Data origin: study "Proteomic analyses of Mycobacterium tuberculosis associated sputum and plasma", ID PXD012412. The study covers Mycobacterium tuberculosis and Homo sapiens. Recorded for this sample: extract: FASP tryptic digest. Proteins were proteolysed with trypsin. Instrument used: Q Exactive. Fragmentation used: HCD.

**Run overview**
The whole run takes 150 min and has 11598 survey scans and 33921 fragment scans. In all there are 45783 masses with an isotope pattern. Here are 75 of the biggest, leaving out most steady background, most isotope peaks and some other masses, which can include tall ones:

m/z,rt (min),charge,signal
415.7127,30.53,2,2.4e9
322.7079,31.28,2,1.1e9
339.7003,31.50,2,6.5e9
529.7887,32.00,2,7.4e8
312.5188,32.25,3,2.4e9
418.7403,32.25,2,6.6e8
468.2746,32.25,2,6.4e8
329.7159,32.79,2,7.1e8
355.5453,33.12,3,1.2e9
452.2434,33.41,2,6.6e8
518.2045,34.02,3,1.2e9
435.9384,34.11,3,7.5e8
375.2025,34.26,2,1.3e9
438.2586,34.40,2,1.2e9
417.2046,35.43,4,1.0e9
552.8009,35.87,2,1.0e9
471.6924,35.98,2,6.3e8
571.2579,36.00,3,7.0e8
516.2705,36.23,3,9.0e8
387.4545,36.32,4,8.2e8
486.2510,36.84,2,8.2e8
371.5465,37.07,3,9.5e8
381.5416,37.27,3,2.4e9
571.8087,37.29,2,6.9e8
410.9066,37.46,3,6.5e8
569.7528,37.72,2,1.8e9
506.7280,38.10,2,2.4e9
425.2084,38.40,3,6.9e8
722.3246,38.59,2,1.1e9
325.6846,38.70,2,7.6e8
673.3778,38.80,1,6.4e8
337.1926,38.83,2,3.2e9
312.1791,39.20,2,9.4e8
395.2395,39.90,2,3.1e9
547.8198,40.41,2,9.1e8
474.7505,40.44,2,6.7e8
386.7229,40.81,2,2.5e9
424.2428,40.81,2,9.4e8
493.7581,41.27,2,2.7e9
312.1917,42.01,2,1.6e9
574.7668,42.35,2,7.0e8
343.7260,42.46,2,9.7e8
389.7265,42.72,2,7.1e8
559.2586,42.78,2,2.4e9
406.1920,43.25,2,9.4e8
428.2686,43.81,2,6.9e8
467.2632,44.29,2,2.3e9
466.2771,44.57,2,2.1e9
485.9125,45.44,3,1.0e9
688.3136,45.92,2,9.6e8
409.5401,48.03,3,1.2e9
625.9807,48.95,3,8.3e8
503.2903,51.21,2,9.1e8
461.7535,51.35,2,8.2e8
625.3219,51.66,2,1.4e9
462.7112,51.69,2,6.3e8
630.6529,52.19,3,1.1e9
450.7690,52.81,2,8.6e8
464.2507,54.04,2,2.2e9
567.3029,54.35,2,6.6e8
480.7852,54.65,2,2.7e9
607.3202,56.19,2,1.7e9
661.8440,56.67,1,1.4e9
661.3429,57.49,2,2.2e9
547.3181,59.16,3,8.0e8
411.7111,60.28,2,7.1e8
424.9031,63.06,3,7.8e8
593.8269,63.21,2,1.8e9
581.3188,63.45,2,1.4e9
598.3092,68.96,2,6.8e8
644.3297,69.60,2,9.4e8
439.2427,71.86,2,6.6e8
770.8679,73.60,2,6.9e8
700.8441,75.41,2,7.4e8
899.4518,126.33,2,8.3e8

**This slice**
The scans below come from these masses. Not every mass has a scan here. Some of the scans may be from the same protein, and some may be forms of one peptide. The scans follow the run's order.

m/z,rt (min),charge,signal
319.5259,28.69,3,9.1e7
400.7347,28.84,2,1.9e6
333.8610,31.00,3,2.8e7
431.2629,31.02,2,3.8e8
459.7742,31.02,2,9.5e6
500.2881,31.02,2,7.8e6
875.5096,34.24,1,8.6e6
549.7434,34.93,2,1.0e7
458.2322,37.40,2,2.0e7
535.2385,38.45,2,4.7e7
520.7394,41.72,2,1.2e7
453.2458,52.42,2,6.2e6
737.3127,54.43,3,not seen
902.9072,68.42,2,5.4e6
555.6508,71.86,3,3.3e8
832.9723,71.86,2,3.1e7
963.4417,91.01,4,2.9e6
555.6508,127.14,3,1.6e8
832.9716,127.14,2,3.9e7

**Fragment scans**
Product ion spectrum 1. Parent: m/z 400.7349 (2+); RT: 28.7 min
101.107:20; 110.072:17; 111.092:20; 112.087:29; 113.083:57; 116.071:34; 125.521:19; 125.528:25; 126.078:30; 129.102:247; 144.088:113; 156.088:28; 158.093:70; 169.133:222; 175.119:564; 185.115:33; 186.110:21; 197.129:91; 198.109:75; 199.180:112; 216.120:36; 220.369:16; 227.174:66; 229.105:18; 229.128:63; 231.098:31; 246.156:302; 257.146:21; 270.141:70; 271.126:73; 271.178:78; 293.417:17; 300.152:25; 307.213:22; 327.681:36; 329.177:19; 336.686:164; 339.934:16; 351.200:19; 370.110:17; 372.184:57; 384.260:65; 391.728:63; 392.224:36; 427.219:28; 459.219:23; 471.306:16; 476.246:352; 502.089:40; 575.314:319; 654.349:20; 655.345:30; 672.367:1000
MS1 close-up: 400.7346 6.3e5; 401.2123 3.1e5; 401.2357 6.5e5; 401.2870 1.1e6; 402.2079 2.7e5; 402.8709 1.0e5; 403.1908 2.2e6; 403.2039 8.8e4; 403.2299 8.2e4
Proposed sequence: KPVTEAR (confident, 99%)
Source protein: Lactotransferrin (LTF, P02788)
Ion assignments: 101.107: a1, 112.087: R-NH3 immonium, 158.093: y1-NH3, 169.133: internal-PV-CO, 175.119: y1, 197.129: internal-PV, 229.128: y2-NH3, 231.098: internal-TE, 246.156: y2, 307.213: b3-H2O, 327.681: y6-H2O(2+), 336.686: y6(2+), 391.728: prec-H2O(2+), 392.224: prec-NH3(2+), 427.219: internal-PVTE, 459.219: y4-NH3, 476.246: y4, 575.314: y5, 655.345: y6-NH3, 672.367: y6

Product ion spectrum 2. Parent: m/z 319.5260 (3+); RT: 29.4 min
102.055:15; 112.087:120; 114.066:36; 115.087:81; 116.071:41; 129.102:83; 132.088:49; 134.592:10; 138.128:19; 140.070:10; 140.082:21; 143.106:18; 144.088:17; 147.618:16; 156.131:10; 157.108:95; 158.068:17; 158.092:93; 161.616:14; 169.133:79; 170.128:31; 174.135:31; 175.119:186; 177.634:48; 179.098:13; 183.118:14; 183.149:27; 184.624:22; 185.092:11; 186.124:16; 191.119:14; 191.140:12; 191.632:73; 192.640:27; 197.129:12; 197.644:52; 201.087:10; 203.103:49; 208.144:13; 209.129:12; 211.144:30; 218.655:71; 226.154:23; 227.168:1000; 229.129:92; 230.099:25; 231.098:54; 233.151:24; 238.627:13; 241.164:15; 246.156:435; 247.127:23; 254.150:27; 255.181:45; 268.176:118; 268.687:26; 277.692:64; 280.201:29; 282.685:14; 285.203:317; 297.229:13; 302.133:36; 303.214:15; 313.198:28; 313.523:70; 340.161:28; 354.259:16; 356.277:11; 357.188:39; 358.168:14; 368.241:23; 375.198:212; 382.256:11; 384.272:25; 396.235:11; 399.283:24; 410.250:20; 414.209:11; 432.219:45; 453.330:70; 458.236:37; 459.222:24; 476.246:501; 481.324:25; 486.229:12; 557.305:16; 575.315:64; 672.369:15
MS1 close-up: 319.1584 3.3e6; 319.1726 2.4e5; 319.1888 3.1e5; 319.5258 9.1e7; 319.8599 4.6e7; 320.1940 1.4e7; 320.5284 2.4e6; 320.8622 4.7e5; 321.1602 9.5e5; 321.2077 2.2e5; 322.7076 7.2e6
Compared with scan 1, the neutral mass is about 156.10 Da heavier. Shared peaks include scan 1's y1, y2, y4, y5 and y6.
Proposed sequence: RKPVTEAR (confident, 99%)
Source protein: Lactotransferrin (LTF, P02788)
Ion assignments: 102.055: E immonium, 112.087: R-NH3 immonium, 134.592: b2-NH3(2+), 143.106: b2(2+), 157.108: y1-H2O, 158.092: y1-NH3, 169.133: internal-PV-CO, 175.119: y1, 179.098: y3-H2O(2+), 183.118: b3-NH3(2+), 191.632: b3(2+), 197.129: internal-PV, 201.087: internal-EA, 203.103: internal-TE-CO, 226.154: internal-KP, 229.129: y2-NH3, 231.098: internal-TE, 238.627: y4(2+), 241.164: b4(2+), 246.156: y2, 268.176: b2-NH3, 282.685: b5-H2O(2+), 285.203: b2, 302.133: internal-TEA, 313.523: prec-H2O(3+), 354.259: a3, 357.188: y3-H2O, 358.168: y3-NH3, 375.198: y3, 382.256: b3, 453.330: a4, 458.236: y4-H2O, 459.222: y4-NH3, 476.246: y4, 481.324: b4, 557.305: y5-H2O, 575.315: y5, 672.369: y6

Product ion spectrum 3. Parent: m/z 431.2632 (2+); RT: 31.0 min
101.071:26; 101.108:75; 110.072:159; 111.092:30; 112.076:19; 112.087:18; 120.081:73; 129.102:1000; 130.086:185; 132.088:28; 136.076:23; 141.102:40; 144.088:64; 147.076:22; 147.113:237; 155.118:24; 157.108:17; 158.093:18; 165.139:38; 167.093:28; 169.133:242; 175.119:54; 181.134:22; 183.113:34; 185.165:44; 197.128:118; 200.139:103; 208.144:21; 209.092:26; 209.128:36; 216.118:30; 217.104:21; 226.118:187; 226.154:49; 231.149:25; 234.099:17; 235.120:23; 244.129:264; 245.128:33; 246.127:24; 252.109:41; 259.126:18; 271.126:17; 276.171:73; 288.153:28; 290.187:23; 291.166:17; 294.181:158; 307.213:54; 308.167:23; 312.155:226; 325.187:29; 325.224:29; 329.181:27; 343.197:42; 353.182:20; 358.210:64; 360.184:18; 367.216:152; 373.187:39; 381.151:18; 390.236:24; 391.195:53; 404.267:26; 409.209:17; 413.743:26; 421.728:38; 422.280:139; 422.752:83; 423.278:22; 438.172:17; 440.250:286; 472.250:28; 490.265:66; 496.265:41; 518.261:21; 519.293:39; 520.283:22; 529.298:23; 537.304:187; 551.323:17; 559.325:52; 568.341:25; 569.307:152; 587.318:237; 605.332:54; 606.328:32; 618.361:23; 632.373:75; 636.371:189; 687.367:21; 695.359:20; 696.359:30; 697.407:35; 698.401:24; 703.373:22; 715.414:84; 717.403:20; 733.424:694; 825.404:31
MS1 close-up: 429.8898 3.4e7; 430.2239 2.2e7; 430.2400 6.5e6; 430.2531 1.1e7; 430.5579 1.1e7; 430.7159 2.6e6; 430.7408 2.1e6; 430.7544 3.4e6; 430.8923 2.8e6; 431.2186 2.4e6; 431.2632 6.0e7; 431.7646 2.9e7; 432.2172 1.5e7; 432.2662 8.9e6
Proposed sequence: KPVDKFK (confident, 99%)
Source protein: Lactotransferrin (LTF, P02788)
Ion assignments: 101.108: a1, 120.081: F immonium, 129.102: y1-H2O, 130.086: y1-NH3, 147.113: y1, 208.144: b2-H2O, 209.128: b2-NH3, 226.154: b2, 276.171: y2-H2O, 294.181: y2, 307.213: b3-H2O, 312.155: internal-PVD, 325.224: b3, 343.197: internal-VDK, 358.210: b6(2+), 367.216: y6(2+), 391.195: internal-DKF, 404.267: y3-H2O, 422.280: y3, 422.752: prec-NH3(2+), 440.250: b4, 490.265: internal-VDKF, 519.293: y4-H2O, 537.304: y4, 551.323: b5-NH3, 568.341: b5, 587.318: internal-PVDKF, 618.361: y5-H2O, 636.371: y5, 697.407: b6-H2O, 715.414: b6, 733.424: y6

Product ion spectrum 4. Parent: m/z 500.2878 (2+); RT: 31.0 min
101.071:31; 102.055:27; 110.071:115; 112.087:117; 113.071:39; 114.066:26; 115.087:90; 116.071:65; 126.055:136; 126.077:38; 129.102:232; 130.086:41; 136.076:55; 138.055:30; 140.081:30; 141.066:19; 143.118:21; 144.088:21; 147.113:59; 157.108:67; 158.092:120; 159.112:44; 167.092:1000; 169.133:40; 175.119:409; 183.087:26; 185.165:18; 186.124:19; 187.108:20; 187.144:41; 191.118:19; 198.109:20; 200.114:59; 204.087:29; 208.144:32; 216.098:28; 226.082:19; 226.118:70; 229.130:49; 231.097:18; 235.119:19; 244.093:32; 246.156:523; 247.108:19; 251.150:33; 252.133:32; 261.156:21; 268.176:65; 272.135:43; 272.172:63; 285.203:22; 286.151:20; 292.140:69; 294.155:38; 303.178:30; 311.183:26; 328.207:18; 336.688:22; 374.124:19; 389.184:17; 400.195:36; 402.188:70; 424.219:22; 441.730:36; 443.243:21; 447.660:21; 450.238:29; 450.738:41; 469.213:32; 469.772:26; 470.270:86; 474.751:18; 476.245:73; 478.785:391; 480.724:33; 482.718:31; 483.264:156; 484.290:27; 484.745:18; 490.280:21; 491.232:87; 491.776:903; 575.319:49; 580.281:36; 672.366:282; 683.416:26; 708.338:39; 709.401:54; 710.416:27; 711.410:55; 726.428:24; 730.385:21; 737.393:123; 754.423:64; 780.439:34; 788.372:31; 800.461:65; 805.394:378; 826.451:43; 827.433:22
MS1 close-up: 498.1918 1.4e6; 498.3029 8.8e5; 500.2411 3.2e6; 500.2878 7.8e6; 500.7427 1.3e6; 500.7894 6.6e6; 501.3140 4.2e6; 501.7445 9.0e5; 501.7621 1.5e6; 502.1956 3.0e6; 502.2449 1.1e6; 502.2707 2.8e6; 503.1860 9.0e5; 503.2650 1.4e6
Compared with scan 2, the neutral mass is about 43.00 Da heavier. The peaks in common include scan 2's y1, y2, y4, y5 and y6. Moved by the same mass: that scan's b2 to 328.207.
Proposed sequence: (+43.01)-RKPVTEAR (probable, 85%)
Source protein: Lactotransferrin (LTF, P02788)
Ion assignments: 102.055: E immonium, 112.087: R-NH3 immonium, 157.108: y1-H2O, 158.092: y1-NH3, 175.119: y1, 200.114: b1, 229.130: y2-NH3, 246.156: y2, 311.183: b2-NH3, 328.207: b2, 336.688: y6(2+), 476.245: y4, 491.776: prec-NH3(2+), 575.319: y5, 672.366: y6, 726.428: a6, 737.393: b6-NH3, 754.423: b6, 800.461: y7

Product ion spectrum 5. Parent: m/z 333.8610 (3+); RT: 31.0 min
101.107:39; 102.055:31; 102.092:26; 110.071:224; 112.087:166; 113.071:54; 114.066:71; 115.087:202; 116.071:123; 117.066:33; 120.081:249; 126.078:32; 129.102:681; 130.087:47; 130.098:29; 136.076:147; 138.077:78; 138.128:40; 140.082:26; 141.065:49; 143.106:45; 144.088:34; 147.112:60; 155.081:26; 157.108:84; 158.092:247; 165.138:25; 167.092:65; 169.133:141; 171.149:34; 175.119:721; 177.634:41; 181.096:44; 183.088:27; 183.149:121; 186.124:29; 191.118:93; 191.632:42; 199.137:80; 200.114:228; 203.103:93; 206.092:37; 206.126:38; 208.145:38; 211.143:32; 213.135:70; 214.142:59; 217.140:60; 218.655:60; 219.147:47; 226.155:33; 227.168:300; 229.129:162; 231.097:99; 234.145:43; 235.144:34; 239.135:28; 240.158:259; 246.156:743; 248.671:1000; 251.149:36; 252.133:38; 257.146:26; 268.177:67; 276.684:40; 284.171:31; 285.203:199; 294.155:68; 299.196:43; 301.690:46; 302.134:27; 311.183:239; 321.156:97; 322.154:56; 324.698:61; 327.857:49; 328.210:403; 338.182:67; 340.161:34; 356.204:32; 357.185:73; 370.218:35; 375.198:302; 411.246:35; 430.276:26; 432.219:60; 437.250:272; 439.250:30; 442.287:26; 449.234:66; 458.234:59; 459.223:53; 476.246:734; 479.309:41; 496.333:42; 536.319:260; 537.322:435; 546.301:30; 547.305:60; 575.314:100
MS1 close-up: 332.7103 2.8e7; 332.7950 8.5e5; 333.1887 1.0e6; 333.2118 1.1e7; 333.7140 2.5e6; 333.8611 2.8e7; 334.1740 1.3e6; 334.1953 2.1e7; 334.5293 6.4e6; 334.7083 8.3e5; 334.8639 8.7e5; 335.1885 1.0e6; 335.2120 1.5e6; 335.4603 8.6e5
The same neutral mass as scan 4, in a different charge state and at about the same time. The peaks in common include that scan's b1, b2, y1, y2, y4 and y5.
Proposed sequence: (+43.01)-RKPVTEAR (likely, 70%); RK(+43.01)PVTEAR (unlikely, 10%)
The site of the modification is ambiguous.
Source protein: Lactotransferrin (LTF, P02788), if the peptide is right
Ion assignments (best match): 101.107: K immonium, 102.055: E immonium, 112.087: R-NH3 immonium, 157.108: y1-H2O, 158.092: y1-NH3, 175.119: y1, 200.114: b1, 213.135: b3(2+), 229.129: y2-NH3, 246.156: y2, 302.134: internal-TEA, 311.183: b2-NH3, 327.857: prec-H2O(3+), 328.210: b2, 357.185: y3-H2O, 375.198: y3, 458.234: y4-H2O, 459.223: y4-NH3, 476.246: y4, 575.314: y5

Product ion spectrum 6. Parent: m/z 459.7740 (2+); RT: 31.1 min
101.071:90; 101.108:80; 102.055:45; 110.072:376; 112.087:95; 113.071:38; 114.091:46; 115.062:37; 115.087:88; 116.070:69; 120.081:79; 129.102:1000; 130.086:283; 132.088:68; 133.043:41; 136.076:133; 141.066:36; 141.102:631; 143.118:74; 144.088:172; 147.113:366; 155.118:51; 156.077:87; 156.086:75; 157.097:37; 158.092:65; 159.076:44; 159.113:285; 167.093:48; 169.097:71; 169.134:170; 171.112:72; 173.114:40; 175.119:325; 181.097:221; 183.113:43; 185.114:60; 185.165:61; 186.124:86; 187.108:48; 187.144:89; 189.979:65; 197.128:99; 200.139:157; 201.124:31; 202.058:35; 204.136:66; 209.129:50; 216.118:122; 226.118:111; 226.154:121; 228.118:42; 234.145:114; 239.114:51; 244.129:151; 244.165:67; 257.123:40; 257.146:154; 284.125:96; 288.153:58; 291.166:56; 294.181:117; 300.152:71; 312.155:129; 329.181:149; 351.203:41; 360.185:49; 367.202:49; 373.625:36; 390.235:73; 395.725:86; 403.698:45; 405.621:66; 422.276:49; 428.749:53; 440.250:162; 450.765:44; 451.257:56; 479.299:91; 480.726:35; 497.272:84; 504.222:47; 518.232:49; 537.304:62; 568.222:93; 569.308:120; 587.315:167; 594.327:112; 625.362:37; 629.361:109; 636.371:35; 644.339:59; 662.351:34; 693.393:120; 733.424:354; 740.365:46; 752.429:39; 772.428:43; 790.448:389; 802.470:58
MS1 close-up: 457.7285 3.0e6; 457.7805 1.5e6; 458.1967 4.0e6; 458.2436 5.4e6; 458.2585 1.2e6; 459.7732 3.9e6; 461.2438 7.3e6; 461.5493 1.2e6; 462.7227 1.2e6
Proposed sequence: KPVDK(+57.02)FK (possible, 40%); KPVD(+57.02)KFK (unlikely, 25%)
The site of the modification is ambiguous.
Source protein: Lactotransferrin (LTF, P02788), if the peptide is right
Ion assignments (best match): 101.108: a1, 120.081: F immonium, 129.102: y1-H2O, 130.086: y1-NH3, 147.113: y1, 209.129: b2-NH3, 226.154: b2, 294.181: y2, 312.155: internal-PVD, 395.725: y6(2+), 440.250: b4, 450.765: prec-H2O(2+), 451.257: prec-NH3(2+), 479.299: y3, 497.272: internal-PVDK(+57.02), 594.327: y4, 625.362: b5, 644.339: internal-PVDK(+57.02)F, 693.393: y5, 772.428: b6, 790.448: y6

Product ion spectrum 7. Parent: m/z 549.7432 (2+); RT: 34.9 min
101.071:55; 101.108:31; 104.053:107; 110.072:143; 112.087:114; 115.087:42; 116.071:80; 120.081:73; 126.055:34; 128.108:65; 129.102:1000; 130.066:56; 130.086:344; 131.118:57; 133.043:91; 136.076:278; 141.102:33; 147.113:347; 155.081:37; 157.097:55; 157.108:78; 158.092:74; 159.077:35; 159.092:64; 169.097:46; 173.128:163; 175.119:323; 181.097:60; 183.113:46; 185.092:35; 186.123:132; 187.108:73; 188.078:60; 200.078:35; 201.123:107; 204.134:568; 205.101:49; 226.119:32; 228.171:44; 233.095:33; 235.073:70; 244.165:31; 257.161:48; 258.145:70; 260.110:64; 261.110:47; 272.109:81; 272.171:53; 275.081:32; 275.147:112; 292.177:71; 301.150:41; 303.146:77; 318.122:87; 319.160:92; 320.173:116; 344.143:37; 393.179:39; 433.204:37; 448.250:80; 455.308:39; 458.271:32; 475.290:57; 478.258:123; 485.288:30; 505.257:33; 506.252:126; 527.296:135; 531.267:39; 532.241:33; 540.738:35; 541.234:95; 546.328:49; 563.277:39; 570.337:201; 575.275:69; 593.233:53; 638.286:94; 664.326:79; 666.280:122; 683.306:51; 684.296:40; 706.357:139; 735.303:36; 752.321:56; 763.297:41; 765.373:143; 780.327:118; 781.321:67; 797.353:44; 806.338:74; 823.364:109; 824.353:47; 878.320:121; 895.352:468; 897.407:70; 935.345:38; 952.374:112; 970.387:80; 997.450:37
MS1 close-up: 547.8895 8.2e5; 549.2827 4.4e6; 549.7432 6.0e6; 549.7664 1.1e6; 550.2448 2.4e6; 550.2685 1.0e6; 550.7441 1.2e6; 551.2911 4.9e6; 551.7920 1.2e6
Proposed sequence: RYWC(+57.02)NDGK (confident, 99%)
Source protein: Lysozyme C (LYZ, P61626)
Ion assignments: 101.108: K immonium, 112.087: R-NH3 immonium, 129.102: y1-H2O, 130.086: y1-NH3, 133.043: C(cam) immonium, 136.076: Y immonium, 147.113: y1, 159.092: W immonium, 186.123: y2-H2O, 187.108: y2-NH3, 204.134: y2, 292.177: a2, 301.150: y3-H2O, 303.146: b2-NH3, 319.160: y3, 320.173: b2, 433.204: y4, 478.258: a3, 506.252: b3, 540.738: prec-H2O(2+), 541.234: prec-NH3(2+), 593.233: y5, 638.286: a4, 666.280: b4, 763.297: b5-NH3, 780.327: b5, 878.320: b6-NH3, 895.352: b6, 935.345: b7-NH3, 952.374: b7

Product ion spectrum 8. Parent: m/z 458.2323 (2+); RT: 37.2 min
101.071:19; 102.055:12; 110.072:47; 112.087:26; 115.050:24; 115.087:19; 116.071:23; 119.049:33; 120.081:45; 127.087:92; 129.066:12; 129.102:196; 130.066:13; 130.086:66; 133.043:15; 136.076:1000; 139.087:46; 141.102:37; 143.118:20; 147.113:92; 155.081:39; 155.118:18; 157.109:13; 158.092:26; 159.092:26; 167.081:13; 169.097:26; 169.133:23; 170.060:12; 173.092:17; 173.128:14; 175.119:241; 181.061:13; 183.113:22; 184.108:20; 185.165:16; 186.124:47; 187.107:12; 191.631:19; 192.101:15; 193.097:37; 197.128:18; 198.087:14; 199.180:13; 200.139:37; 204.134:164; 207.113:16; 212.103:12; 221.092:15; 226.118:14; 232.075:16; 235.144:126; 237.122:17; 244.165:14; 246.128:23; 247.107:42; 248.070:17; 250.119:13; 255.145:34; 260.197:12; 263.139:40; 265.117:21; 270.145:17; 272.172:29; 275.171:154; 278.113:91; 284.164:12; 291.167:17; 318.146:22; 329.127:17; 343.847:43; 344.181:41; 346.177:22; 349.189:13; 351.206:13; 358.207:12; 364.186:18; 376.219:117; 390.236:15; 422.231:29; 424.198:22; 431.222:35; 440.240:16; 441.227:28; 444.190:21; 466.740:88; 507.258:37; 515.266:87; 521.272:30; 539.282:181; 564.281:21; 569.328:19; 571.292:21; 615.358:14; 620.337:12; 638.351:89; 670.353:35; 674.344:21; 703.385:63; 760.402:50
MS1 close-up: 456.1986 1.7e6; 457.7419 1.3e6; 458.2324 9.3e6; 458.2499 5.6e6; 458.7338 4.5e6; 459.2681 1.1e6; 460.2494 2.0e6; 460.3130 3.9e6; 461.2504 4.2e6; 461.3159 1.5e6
Proposed sequence: GGYVYTAGK (confident, 99%)
Source protein: Lactotransferrin (LTF, P02788)
Ion assignments: 101.071: internal-AG-CO, 115.050: b2, 129.066: internal-AG, 129.102: y1-H2O, 130.086: y1-NH3, 136.076: Y immonium, 147.113: y1, 155.081: internal-TA-H2O, 173.092: internal-TA, 186.124: y2-H2O, 187.107: y2-NH3, 193.097: internal-GY-CO, 204.134: y2, 221.092: internal-GY, 235.144: internal-YV-CO, 237.122: internal-YT-CO, 247.107: internal-YT-H2O, 250.119: a3, 263.139: internal-YV, 265.117: internal-YT, 270.145: y5(2+), 275.171: y3, 278.113: b3, 346.177: internal-VYT-H2O, 358.207: y4-H2O, 364.186: internal-VYT, 376.219: y4, 521.272: y5-H2O, 539.282: y5, 620.337: y6-H2O, 638.351: y6

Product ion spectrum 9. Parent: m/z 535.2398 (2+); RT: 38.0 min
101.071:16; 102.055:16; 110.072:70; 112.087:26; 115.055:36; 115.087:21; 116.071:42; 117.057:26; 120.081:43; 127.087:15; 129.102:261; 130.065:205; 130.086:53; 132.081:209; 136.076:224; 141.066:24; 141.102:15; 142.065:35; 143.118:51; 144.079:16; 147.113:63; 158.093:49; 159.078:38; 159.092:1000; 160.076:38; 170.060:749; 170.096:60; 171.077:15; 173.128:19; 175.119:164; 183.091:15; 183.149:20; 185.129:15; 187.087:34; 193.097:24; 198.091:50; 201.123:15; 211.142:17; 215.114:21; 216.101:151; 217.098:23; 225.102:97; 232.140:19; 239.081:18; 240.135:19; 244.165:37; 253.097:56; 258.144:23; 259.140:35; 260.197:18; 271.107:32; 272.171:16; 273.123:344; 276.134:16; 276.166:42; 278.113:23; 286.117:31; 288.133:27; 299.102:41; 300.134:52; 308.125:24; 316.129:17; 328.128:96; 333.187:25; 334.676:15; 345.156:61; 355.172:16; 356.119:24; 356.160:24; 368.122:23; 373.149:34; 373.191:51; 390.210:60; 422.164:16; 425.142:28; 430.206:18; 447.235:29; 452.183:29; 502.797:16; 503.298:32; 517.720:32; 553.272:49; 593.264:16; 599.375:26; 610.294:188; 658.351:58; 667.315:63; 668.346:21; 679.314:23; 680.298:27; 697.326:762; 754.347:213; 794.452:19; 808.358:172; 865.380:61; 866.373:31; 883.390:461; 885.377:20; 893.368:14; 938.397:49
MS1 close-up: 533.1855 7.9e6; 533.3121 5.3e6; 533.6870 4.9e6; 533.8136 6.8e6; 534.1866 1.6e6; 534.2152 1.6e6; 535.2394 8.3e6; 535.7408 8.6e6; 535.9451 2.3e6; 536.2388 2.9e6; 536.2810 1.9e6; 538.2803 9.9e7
Proposed sequence: WE(+57.02)SGYNTR (likely, 75%)
Source protein: Lysozyme C (LYZ, P61626), if the peptide is right
Ion assignments: 112.087: R-NH3 immonium, 136.076: Y immonium, 158.093: y1-NH3, 159.092: W immonium, 175.119: y1, 259.140: y2-NH3, 276.166: y2, 278.113: internal-YN, 308.125: internal-SGY, 345.156: a2, 373.149: b2, 390.210: y3, 422.164: internal-SGYN, 553.272: y4, 593.264: y5-NH3, 610.294: y5, 679.314: y6-H2O, 680.298: y6-NH3, 697.326: y6, 865.380: y7-H2O, 883.390: y7

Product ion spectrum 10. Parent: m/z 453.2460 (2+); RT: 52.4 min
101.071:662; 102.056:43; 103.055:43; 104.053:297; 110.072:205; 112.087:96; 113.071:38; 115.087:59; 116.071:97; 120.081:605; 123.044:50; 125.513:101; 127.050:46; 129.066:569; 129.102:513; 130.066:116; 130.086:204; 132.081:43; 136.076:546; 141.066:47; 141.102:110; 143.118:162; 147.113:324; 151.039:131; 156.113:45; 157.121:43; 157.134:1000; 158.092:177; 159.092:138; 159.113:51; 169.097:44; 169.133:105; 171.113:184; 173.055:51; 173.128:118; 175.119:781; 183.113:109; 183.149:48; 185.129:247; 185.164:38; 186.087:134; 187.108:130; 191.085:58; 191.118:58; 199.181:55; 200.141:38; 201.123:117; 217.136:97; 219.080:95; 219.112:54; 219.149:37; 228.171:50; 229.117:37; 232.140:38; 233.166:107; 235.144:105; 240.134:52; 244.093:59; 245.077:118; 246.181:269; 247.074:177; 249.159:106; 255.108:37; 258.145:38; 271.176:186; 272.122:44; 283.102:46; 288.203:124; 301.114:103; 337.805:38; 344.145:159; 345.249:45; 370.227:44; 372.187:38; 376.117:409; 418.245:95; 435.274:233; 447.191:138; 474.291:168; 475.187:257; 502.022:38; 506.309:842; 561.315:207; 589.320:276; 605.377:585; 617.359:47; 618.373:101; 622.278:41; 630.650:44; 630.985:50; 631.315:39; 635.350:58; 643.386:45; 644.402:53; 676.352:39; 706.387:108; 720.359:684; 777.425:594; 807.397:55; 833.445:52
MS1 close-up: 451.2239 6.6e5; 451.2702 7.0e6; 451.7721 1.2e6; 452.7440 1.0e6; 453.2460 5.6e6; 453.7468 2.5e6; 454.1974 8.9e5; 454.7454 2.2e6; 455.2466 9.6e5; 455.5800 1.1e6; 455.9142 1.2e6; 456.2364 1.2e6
Proposed sequence: GAGDVAFIR (confident, 99%)
Source protein: Lactotransferrin (LTF, P02788)
Ion assignments: 101.071: a2, 112.087: R-NH3 immonium, 120.081: F immonium, 129.066: b2, 158.092: a3, 175.119: y1, 186.087: b3, 244.093: internal-AGD, 271.176: y2-NH3, 272.122: internal-GDV, 283.102: b4-H2O, 288.203: y2, 301.114: b4, 418.245: y3-NH3, 435.274: y3, 506.309: y4, 605.377: y5, 777.425: y7

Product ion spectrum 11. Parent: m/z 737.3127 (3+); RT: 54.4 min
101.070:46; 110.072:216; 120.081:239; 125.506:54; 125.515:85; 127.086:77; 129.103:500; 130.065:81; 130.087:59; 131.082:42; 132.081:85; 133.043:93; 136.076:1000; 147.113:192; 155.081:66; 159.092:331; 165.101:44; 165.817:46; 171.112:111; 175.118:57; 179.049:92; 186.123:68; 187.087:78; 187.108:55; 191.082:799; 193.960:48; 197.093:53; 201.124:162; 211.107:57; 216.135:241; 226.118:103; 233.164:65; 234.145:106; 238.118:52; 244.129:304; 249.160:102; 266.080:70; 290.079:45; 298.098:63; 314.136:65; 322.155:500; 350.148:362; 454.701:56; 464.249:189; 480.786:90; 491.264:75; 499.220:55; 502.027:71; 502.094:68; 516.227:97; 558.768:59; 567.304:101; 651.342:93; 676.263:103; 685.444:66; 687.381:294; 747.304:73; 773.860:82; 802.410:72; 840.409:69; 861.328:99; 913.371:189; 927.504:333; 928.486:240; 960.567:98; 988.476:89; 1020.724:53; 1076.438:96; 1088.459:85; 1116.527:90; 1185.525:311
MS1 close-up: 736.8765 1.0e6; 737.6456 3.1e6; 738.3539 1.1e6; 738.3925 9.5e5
Proposed sequence: YWC(+57.02)NDGKTPGAVNAC(+57.02)HLSC(+57.02) (confident, 99%)
Source protein: Lysozyme C (LYZ, P61626)
Ion assignments: 110.072: H immonium, 133.043: C(cam) immonium, 136.076: Y immonium, 159.092: W immonium, 179.049: y1, 226.118: internal-PGA, 266.080: y2, 322.155: a2, 350.148: b2, 516.227: y4, 676.263: y5, 747.304: y6, 861.328: y7, 1088.459: y10, 1185.525: y11

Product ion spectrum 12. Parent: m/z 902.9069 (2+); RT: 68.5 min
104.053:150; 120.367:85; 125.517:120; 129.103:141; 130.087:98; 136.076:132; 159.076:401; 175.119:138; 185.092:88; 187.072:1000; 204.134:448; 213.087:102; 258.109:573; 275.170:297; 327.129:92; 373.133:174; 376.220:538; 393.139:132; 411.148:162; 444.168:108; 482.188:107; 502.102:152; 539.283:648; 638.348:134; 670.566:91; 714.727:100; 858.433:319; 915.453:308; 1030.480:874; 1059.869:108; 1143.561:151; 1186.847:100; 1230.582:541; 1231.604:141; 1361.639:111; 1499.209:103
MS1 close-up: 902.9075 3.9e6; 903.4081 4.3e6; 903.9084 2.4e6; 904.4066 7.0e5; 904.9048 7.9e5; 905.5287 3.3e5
Compared with scan 8, this peptide measures about 889.35 Da heavier. Shared peaks include that scan's y2, y3, y4, y5 and y6.
Proposed sequence: GEADAMSLDGGYVYTAGK (confident, 99%)
Source protein: Lactotransferrin (LTF, P02788)
Ion assignments: 104.053: M immonium, 129.103: y1-H2O, 130.087: y1-NH3, 136.076: Y immonium, 159.076: a2, 187.072: b2, 204.134: y2, 258.109: b3, 275.170: y3, 373.133: b4, 376.220: y4, 393.139: internal-DGGY, 444.168: b5, 539.283: y5, 638.348: y6, 858.433: y8, 915.453: y9, 1030.480: y10, 1143.561: y11, 1230.582: y12, 1361.639: y13

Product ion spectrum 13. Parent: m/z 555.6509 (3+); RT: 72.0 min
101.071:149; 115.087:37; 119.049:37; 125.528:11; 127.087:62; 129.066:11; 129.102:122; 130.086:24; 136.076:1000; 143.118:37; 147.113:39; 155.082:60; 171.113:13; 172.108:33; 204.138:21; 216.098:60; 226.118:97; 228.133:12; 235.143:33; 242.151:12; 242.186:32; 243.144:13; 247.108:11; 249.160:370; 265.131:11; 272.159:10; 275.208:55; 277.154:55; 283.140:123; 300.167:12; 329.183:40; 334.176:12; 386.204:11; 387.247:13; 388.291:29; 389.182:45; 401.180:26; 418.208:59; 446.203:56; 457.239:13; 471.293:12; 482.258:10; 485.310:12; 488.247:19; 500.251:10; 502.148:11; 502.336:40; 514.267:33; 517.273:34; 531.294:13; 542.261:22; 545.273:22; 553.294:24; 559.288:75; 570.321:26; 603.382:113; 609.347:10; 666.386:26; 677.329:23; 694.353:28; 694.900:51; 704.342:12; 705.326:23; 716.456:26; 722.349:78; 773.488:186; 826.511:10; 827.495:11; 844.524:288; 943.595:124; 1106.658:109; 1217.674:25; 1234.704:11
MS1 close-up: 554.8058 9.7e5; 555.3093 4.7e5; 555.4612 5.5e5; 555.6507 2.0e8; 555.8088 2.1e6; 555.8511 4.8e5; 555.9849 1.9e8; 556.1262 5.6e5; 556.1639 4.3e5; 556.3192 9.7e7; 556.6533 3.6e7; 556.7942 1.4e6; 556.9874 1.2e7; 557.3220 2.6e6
Proposed sequence: YLGPQYVAGITNLKK (confident, 99%)
Source protein: Lactotransferrin (LTF, P02788)
Ion assignments: 101.071: Q immonium, 127.087: internal-GP-CO, 129.066: internal-AG, 129.102: y1-H2O, 130.086: y1-NH3, 136.076: Y immonium, 143.118: internal-LG-CO, 147.113: y1, 155.082: internal-GP, 171.113: internal-LG, 216.098: internal-TN, 226.118: internal-PQ, 228.133: internal-NL, 242.151: internal-AGI, 242.186: internal-LK, 249.160: a2, 272.159: internal-GIT, 275.208: y2, 277.154: b2, 283.140: internal-GPQ, 329.183: internal-ITN, 334.176: b3, 386.204: internal-GITN, 387.247: y7(2+), 388.291: y3, 389.182: internal-PQY, 446.203: internal-GPQY, 485.310: y4-NH3, 488.247: internal-PQYV, 502.336: y4, 531.294: a5, 542.261: b5-NH3, 559.288: b5, 603.382: y5, 609.347: y11-NH3(2+), 666.386: y12(2+), 694.353: a6, 694.900: y13(2+), 704.342: b6-H2O, 705.326: b6-NH3, 722.349: b6, 773.488: y7, 826.511: y8-H2O, 827.495: y8-NH3, 844.524: y8, 943.595: y9, 1106.658: y10, 1234.704: y11

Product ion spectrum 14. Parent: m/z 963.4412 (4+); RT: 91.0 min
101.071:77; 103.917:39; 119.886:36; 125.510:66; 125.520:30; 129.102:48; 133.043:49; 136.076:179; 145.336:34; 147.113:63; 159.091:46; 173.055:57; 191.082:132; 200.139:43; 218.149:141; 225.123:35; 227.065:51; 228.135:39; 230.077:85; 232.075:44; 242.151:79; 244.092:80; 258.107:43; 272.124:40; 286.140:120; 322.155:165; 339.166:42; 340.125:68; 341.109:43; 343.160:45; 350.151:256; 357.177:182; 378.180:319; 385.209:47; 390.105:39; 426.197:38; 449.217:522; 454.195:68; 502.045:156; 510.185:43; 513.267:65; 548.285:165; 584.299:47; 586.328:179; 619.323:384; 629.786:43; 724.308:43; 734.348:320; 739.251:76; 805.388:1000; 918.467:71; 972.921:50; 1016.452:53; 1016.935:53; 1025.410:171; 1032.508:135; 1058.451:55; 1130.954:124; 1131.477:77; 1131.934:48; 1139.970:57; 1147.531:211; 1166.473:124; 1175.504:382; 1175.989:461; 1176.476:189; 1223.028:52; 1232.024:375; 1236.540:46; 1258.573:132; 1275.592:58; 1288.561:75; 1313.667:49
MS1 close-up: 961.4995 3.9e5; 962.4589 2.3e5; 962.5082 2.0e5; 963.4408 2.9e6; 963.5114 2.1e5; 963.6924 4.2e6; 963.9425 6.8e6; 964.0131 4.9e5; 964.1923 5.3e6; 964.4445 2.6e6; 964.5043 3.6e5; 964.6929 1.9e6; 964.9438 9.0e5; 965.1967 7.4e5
Proposed sequence: YWC(+57.02)NDGKTPGAVNAC(+57.02)HLSC(+57.02)SALLQDNIADAVAC(+57.02)AK (confident, 99%)
Source protein: Lysozyme C (LYZ, P61626)
Ion assignments: 101.071: Q immonium, 129.102: y1-H2O, 133.043: C(cam) immonium, 136.076: Y immonium, 147.113: y1, 159.091: W immonium, 173.055: internal-DG, 200.139: y2-H2O, 218.149: y2, 228.135: internal-NI, 230.077: internal-ND, 232.075: internal-AC(+57.02), 242.151: internal-LQ, 244.092: internal-QD, 258.107: internal-ADA, 286.140: internal-DAV, 322.155: a2, 343.160: internal-DNI, 350.151: b2, 357.177: internal-LQD, 378.180: y3, 390.105: internal-C(+57.02)ND, 449.217: y4, 510.185: b3, 548.285: y5, 619.323: y6, 629.786: y12-NH3(2+), 734.348: y7, 739.251: b5, 805.388: y8, 918.467: y9, 972.921: b17(2+), 1016.452: b18(2+), 1025.410: b8, 1032.508: y10, 1130.954: b20-H2O(2+), 1131.477: b20-NH3(2+), 1139.970: b20(2+), 1147.531: y11, 1166.473: b21-H2O(2+), 1175.504: b21(2+), 1223.028: b22-H2O(2+), 1232.024: b22(2+), 1258.573: y12-NH3, 1275.592: y12, 1288.561: b23(2+)

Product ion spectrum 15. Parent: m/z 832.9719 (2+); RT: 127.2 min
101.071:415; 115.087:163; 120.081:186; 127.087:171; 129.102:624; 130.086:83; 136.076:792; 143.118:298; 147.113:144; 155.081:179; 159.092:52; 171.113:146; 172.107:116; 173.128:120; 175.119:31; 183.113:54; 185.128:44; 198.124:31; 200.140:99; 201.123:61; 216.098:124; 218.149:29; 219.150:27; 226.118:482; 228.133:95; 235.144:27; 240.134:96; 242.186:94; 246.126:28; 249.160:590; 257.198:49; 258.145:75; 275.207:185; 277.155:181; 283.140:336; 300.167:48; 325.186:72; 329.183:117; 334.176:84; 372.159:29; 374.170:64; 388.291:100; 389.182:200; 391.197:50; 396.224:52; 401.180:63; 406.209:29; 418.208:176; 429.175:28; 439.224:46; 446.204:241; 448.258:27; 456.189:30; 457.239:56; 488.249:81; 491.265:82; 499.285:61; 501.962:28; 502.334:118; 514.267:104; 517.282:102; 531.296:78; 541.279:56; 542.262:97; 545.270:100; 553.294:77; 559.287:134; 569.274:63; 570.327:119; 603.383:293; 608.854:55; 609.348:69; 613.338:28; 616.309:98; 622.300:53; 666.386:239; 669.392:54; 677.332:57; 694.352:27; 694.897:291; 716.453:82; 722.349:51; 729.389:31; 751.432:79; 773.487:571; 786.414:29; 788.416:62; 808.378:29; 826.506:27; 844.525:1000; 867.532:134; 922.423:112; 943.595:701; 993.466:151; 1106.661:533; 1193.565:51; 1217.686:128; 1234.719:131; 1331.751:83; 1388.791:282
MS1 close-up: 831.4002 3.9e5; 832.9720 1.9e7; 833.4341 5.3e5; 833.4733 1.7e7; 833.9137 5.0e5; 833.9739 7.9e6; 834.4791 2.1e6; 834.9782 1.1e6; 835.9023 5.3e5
Same neutral mass as scan 13, in a different charge state, but 55 min later. Recurring here: scan 13's y5, y7, y8, y9, y10, y11, y12(2+) and y13(2+).
Proposed sequence: YLGPQYVAGITNLKK (confident, 99%)
Source protein: Lactotransferrin (LTF, P02788)
Ion assignments: 101.071: Q immonium, 127.087: internal-GP-CO, 129.102: y1-H2O, 130.086: y1-NH3, 136.076: Y immonium, 143.118: internal-LG-CO, 147.113: y1, 155.081: internal-GP, 171.113: internal-LG, 198.124: internal-PQ-CO, 200.140: internal-NL-CO, 216.098: internal-TN, 226.118: internal-PQ, 228.133: internal-NL, 242.186: internal-LK, 249.160: a2, 257.198: y2-H2O, 275.207: y2, 277.155: b2, 283.140: internal-GPQ, 329.183: internal-ITN, 334.176: b3, 388.291: y3, 389.182: internal-PQY, 391.197: internal-QYV, 396.224: internal-LGPQ, 446.204: internal-GPQY, 488.249: internal-PQYV, 502.334: y4, 531.296: a5, 541.279: b5-H2O, 542.262: b5-NH3, 559.287: b5, 603.383: y5, 608.854: y11-H2O(2+), 609.348: y11-NH3(2+), 616.309: internal-PQYVAG, 666.386: y12(2+), 694.352: a6, 694.897: y13(2+), 722.349: b6, 751.432: y14(2+), 773.487: y7, 826.506: y8-H2O, 844.525: y8, 943.595: y9, 1106.661: y10, 1217.686: y11-NH3, 1234.719: y11, 1388.791: y13

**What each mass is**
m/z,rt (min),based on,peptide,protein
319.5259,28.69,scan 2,RKPVTEAR,LTF
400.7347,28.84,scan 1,KPVTEAR,LTF
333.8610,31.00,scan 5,(+43.01)-RKPVTEAR (uncertain),"LTF, if the peptide is right"
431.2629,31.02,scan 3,KPVDKFK,LTF
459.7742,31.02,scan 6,KPVDK(+57.02)FK (only a guess),"LTF, if the peptide is right"
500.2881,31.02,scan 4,(+43.01)-RKPVTEAR,LTF
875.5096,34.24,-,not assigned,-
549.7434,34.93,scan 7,RYWC(+57.02)NDGK,LYZ
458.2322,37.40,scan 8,GGYVYTAGK,LTF
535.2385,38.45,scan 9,WE(+57.02)SGYNTR (uncertain),"LYZ, if the peptide is right"
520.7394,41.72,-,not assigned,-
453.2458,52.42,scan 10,GAGDVAFIR,LTF
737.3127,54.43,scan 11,YWC(+57.02)NDGKTPGAVNAC(+57.02)HLSC(+57.02),LYZ
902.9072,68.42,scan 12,GEADAMSLDGGYVYTAGK,LTF
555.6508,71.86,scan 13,YLGPQYVAGITNLKK,LTF
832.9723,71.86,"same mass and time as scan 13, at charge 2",YLGPQYVAGITNLKK,LTF
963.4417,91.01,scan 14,YWC(+57.02)NDGKTPGAVNAC(+57.02)HLSC(+57.02)SALLQDNIADAVAC(+57.02)AK,LYZ
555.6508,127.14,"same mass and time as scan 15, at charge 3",YLGPQYVAGITNLKK,LTF
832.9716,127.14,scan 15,YLGPQYVAGITNLKK,LTF

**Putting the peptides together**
- Scans 1, 2, 3, 4, 8, 10, 12, 13 and 15: 7 peptides of Lactotransferrin (LTF, P02788). These scans cover residues 221-229, 256-262, 406-423, 599-606 and 681-695 of its 710 residues. Scans 5 and 6 may belong here too.
- Scans 7, 11 and 14: 3 peptides of Lysozyme C (LYZ, P61626). These scans cover residues 80-115 of its 148 residues. Scan 9 may belong here too.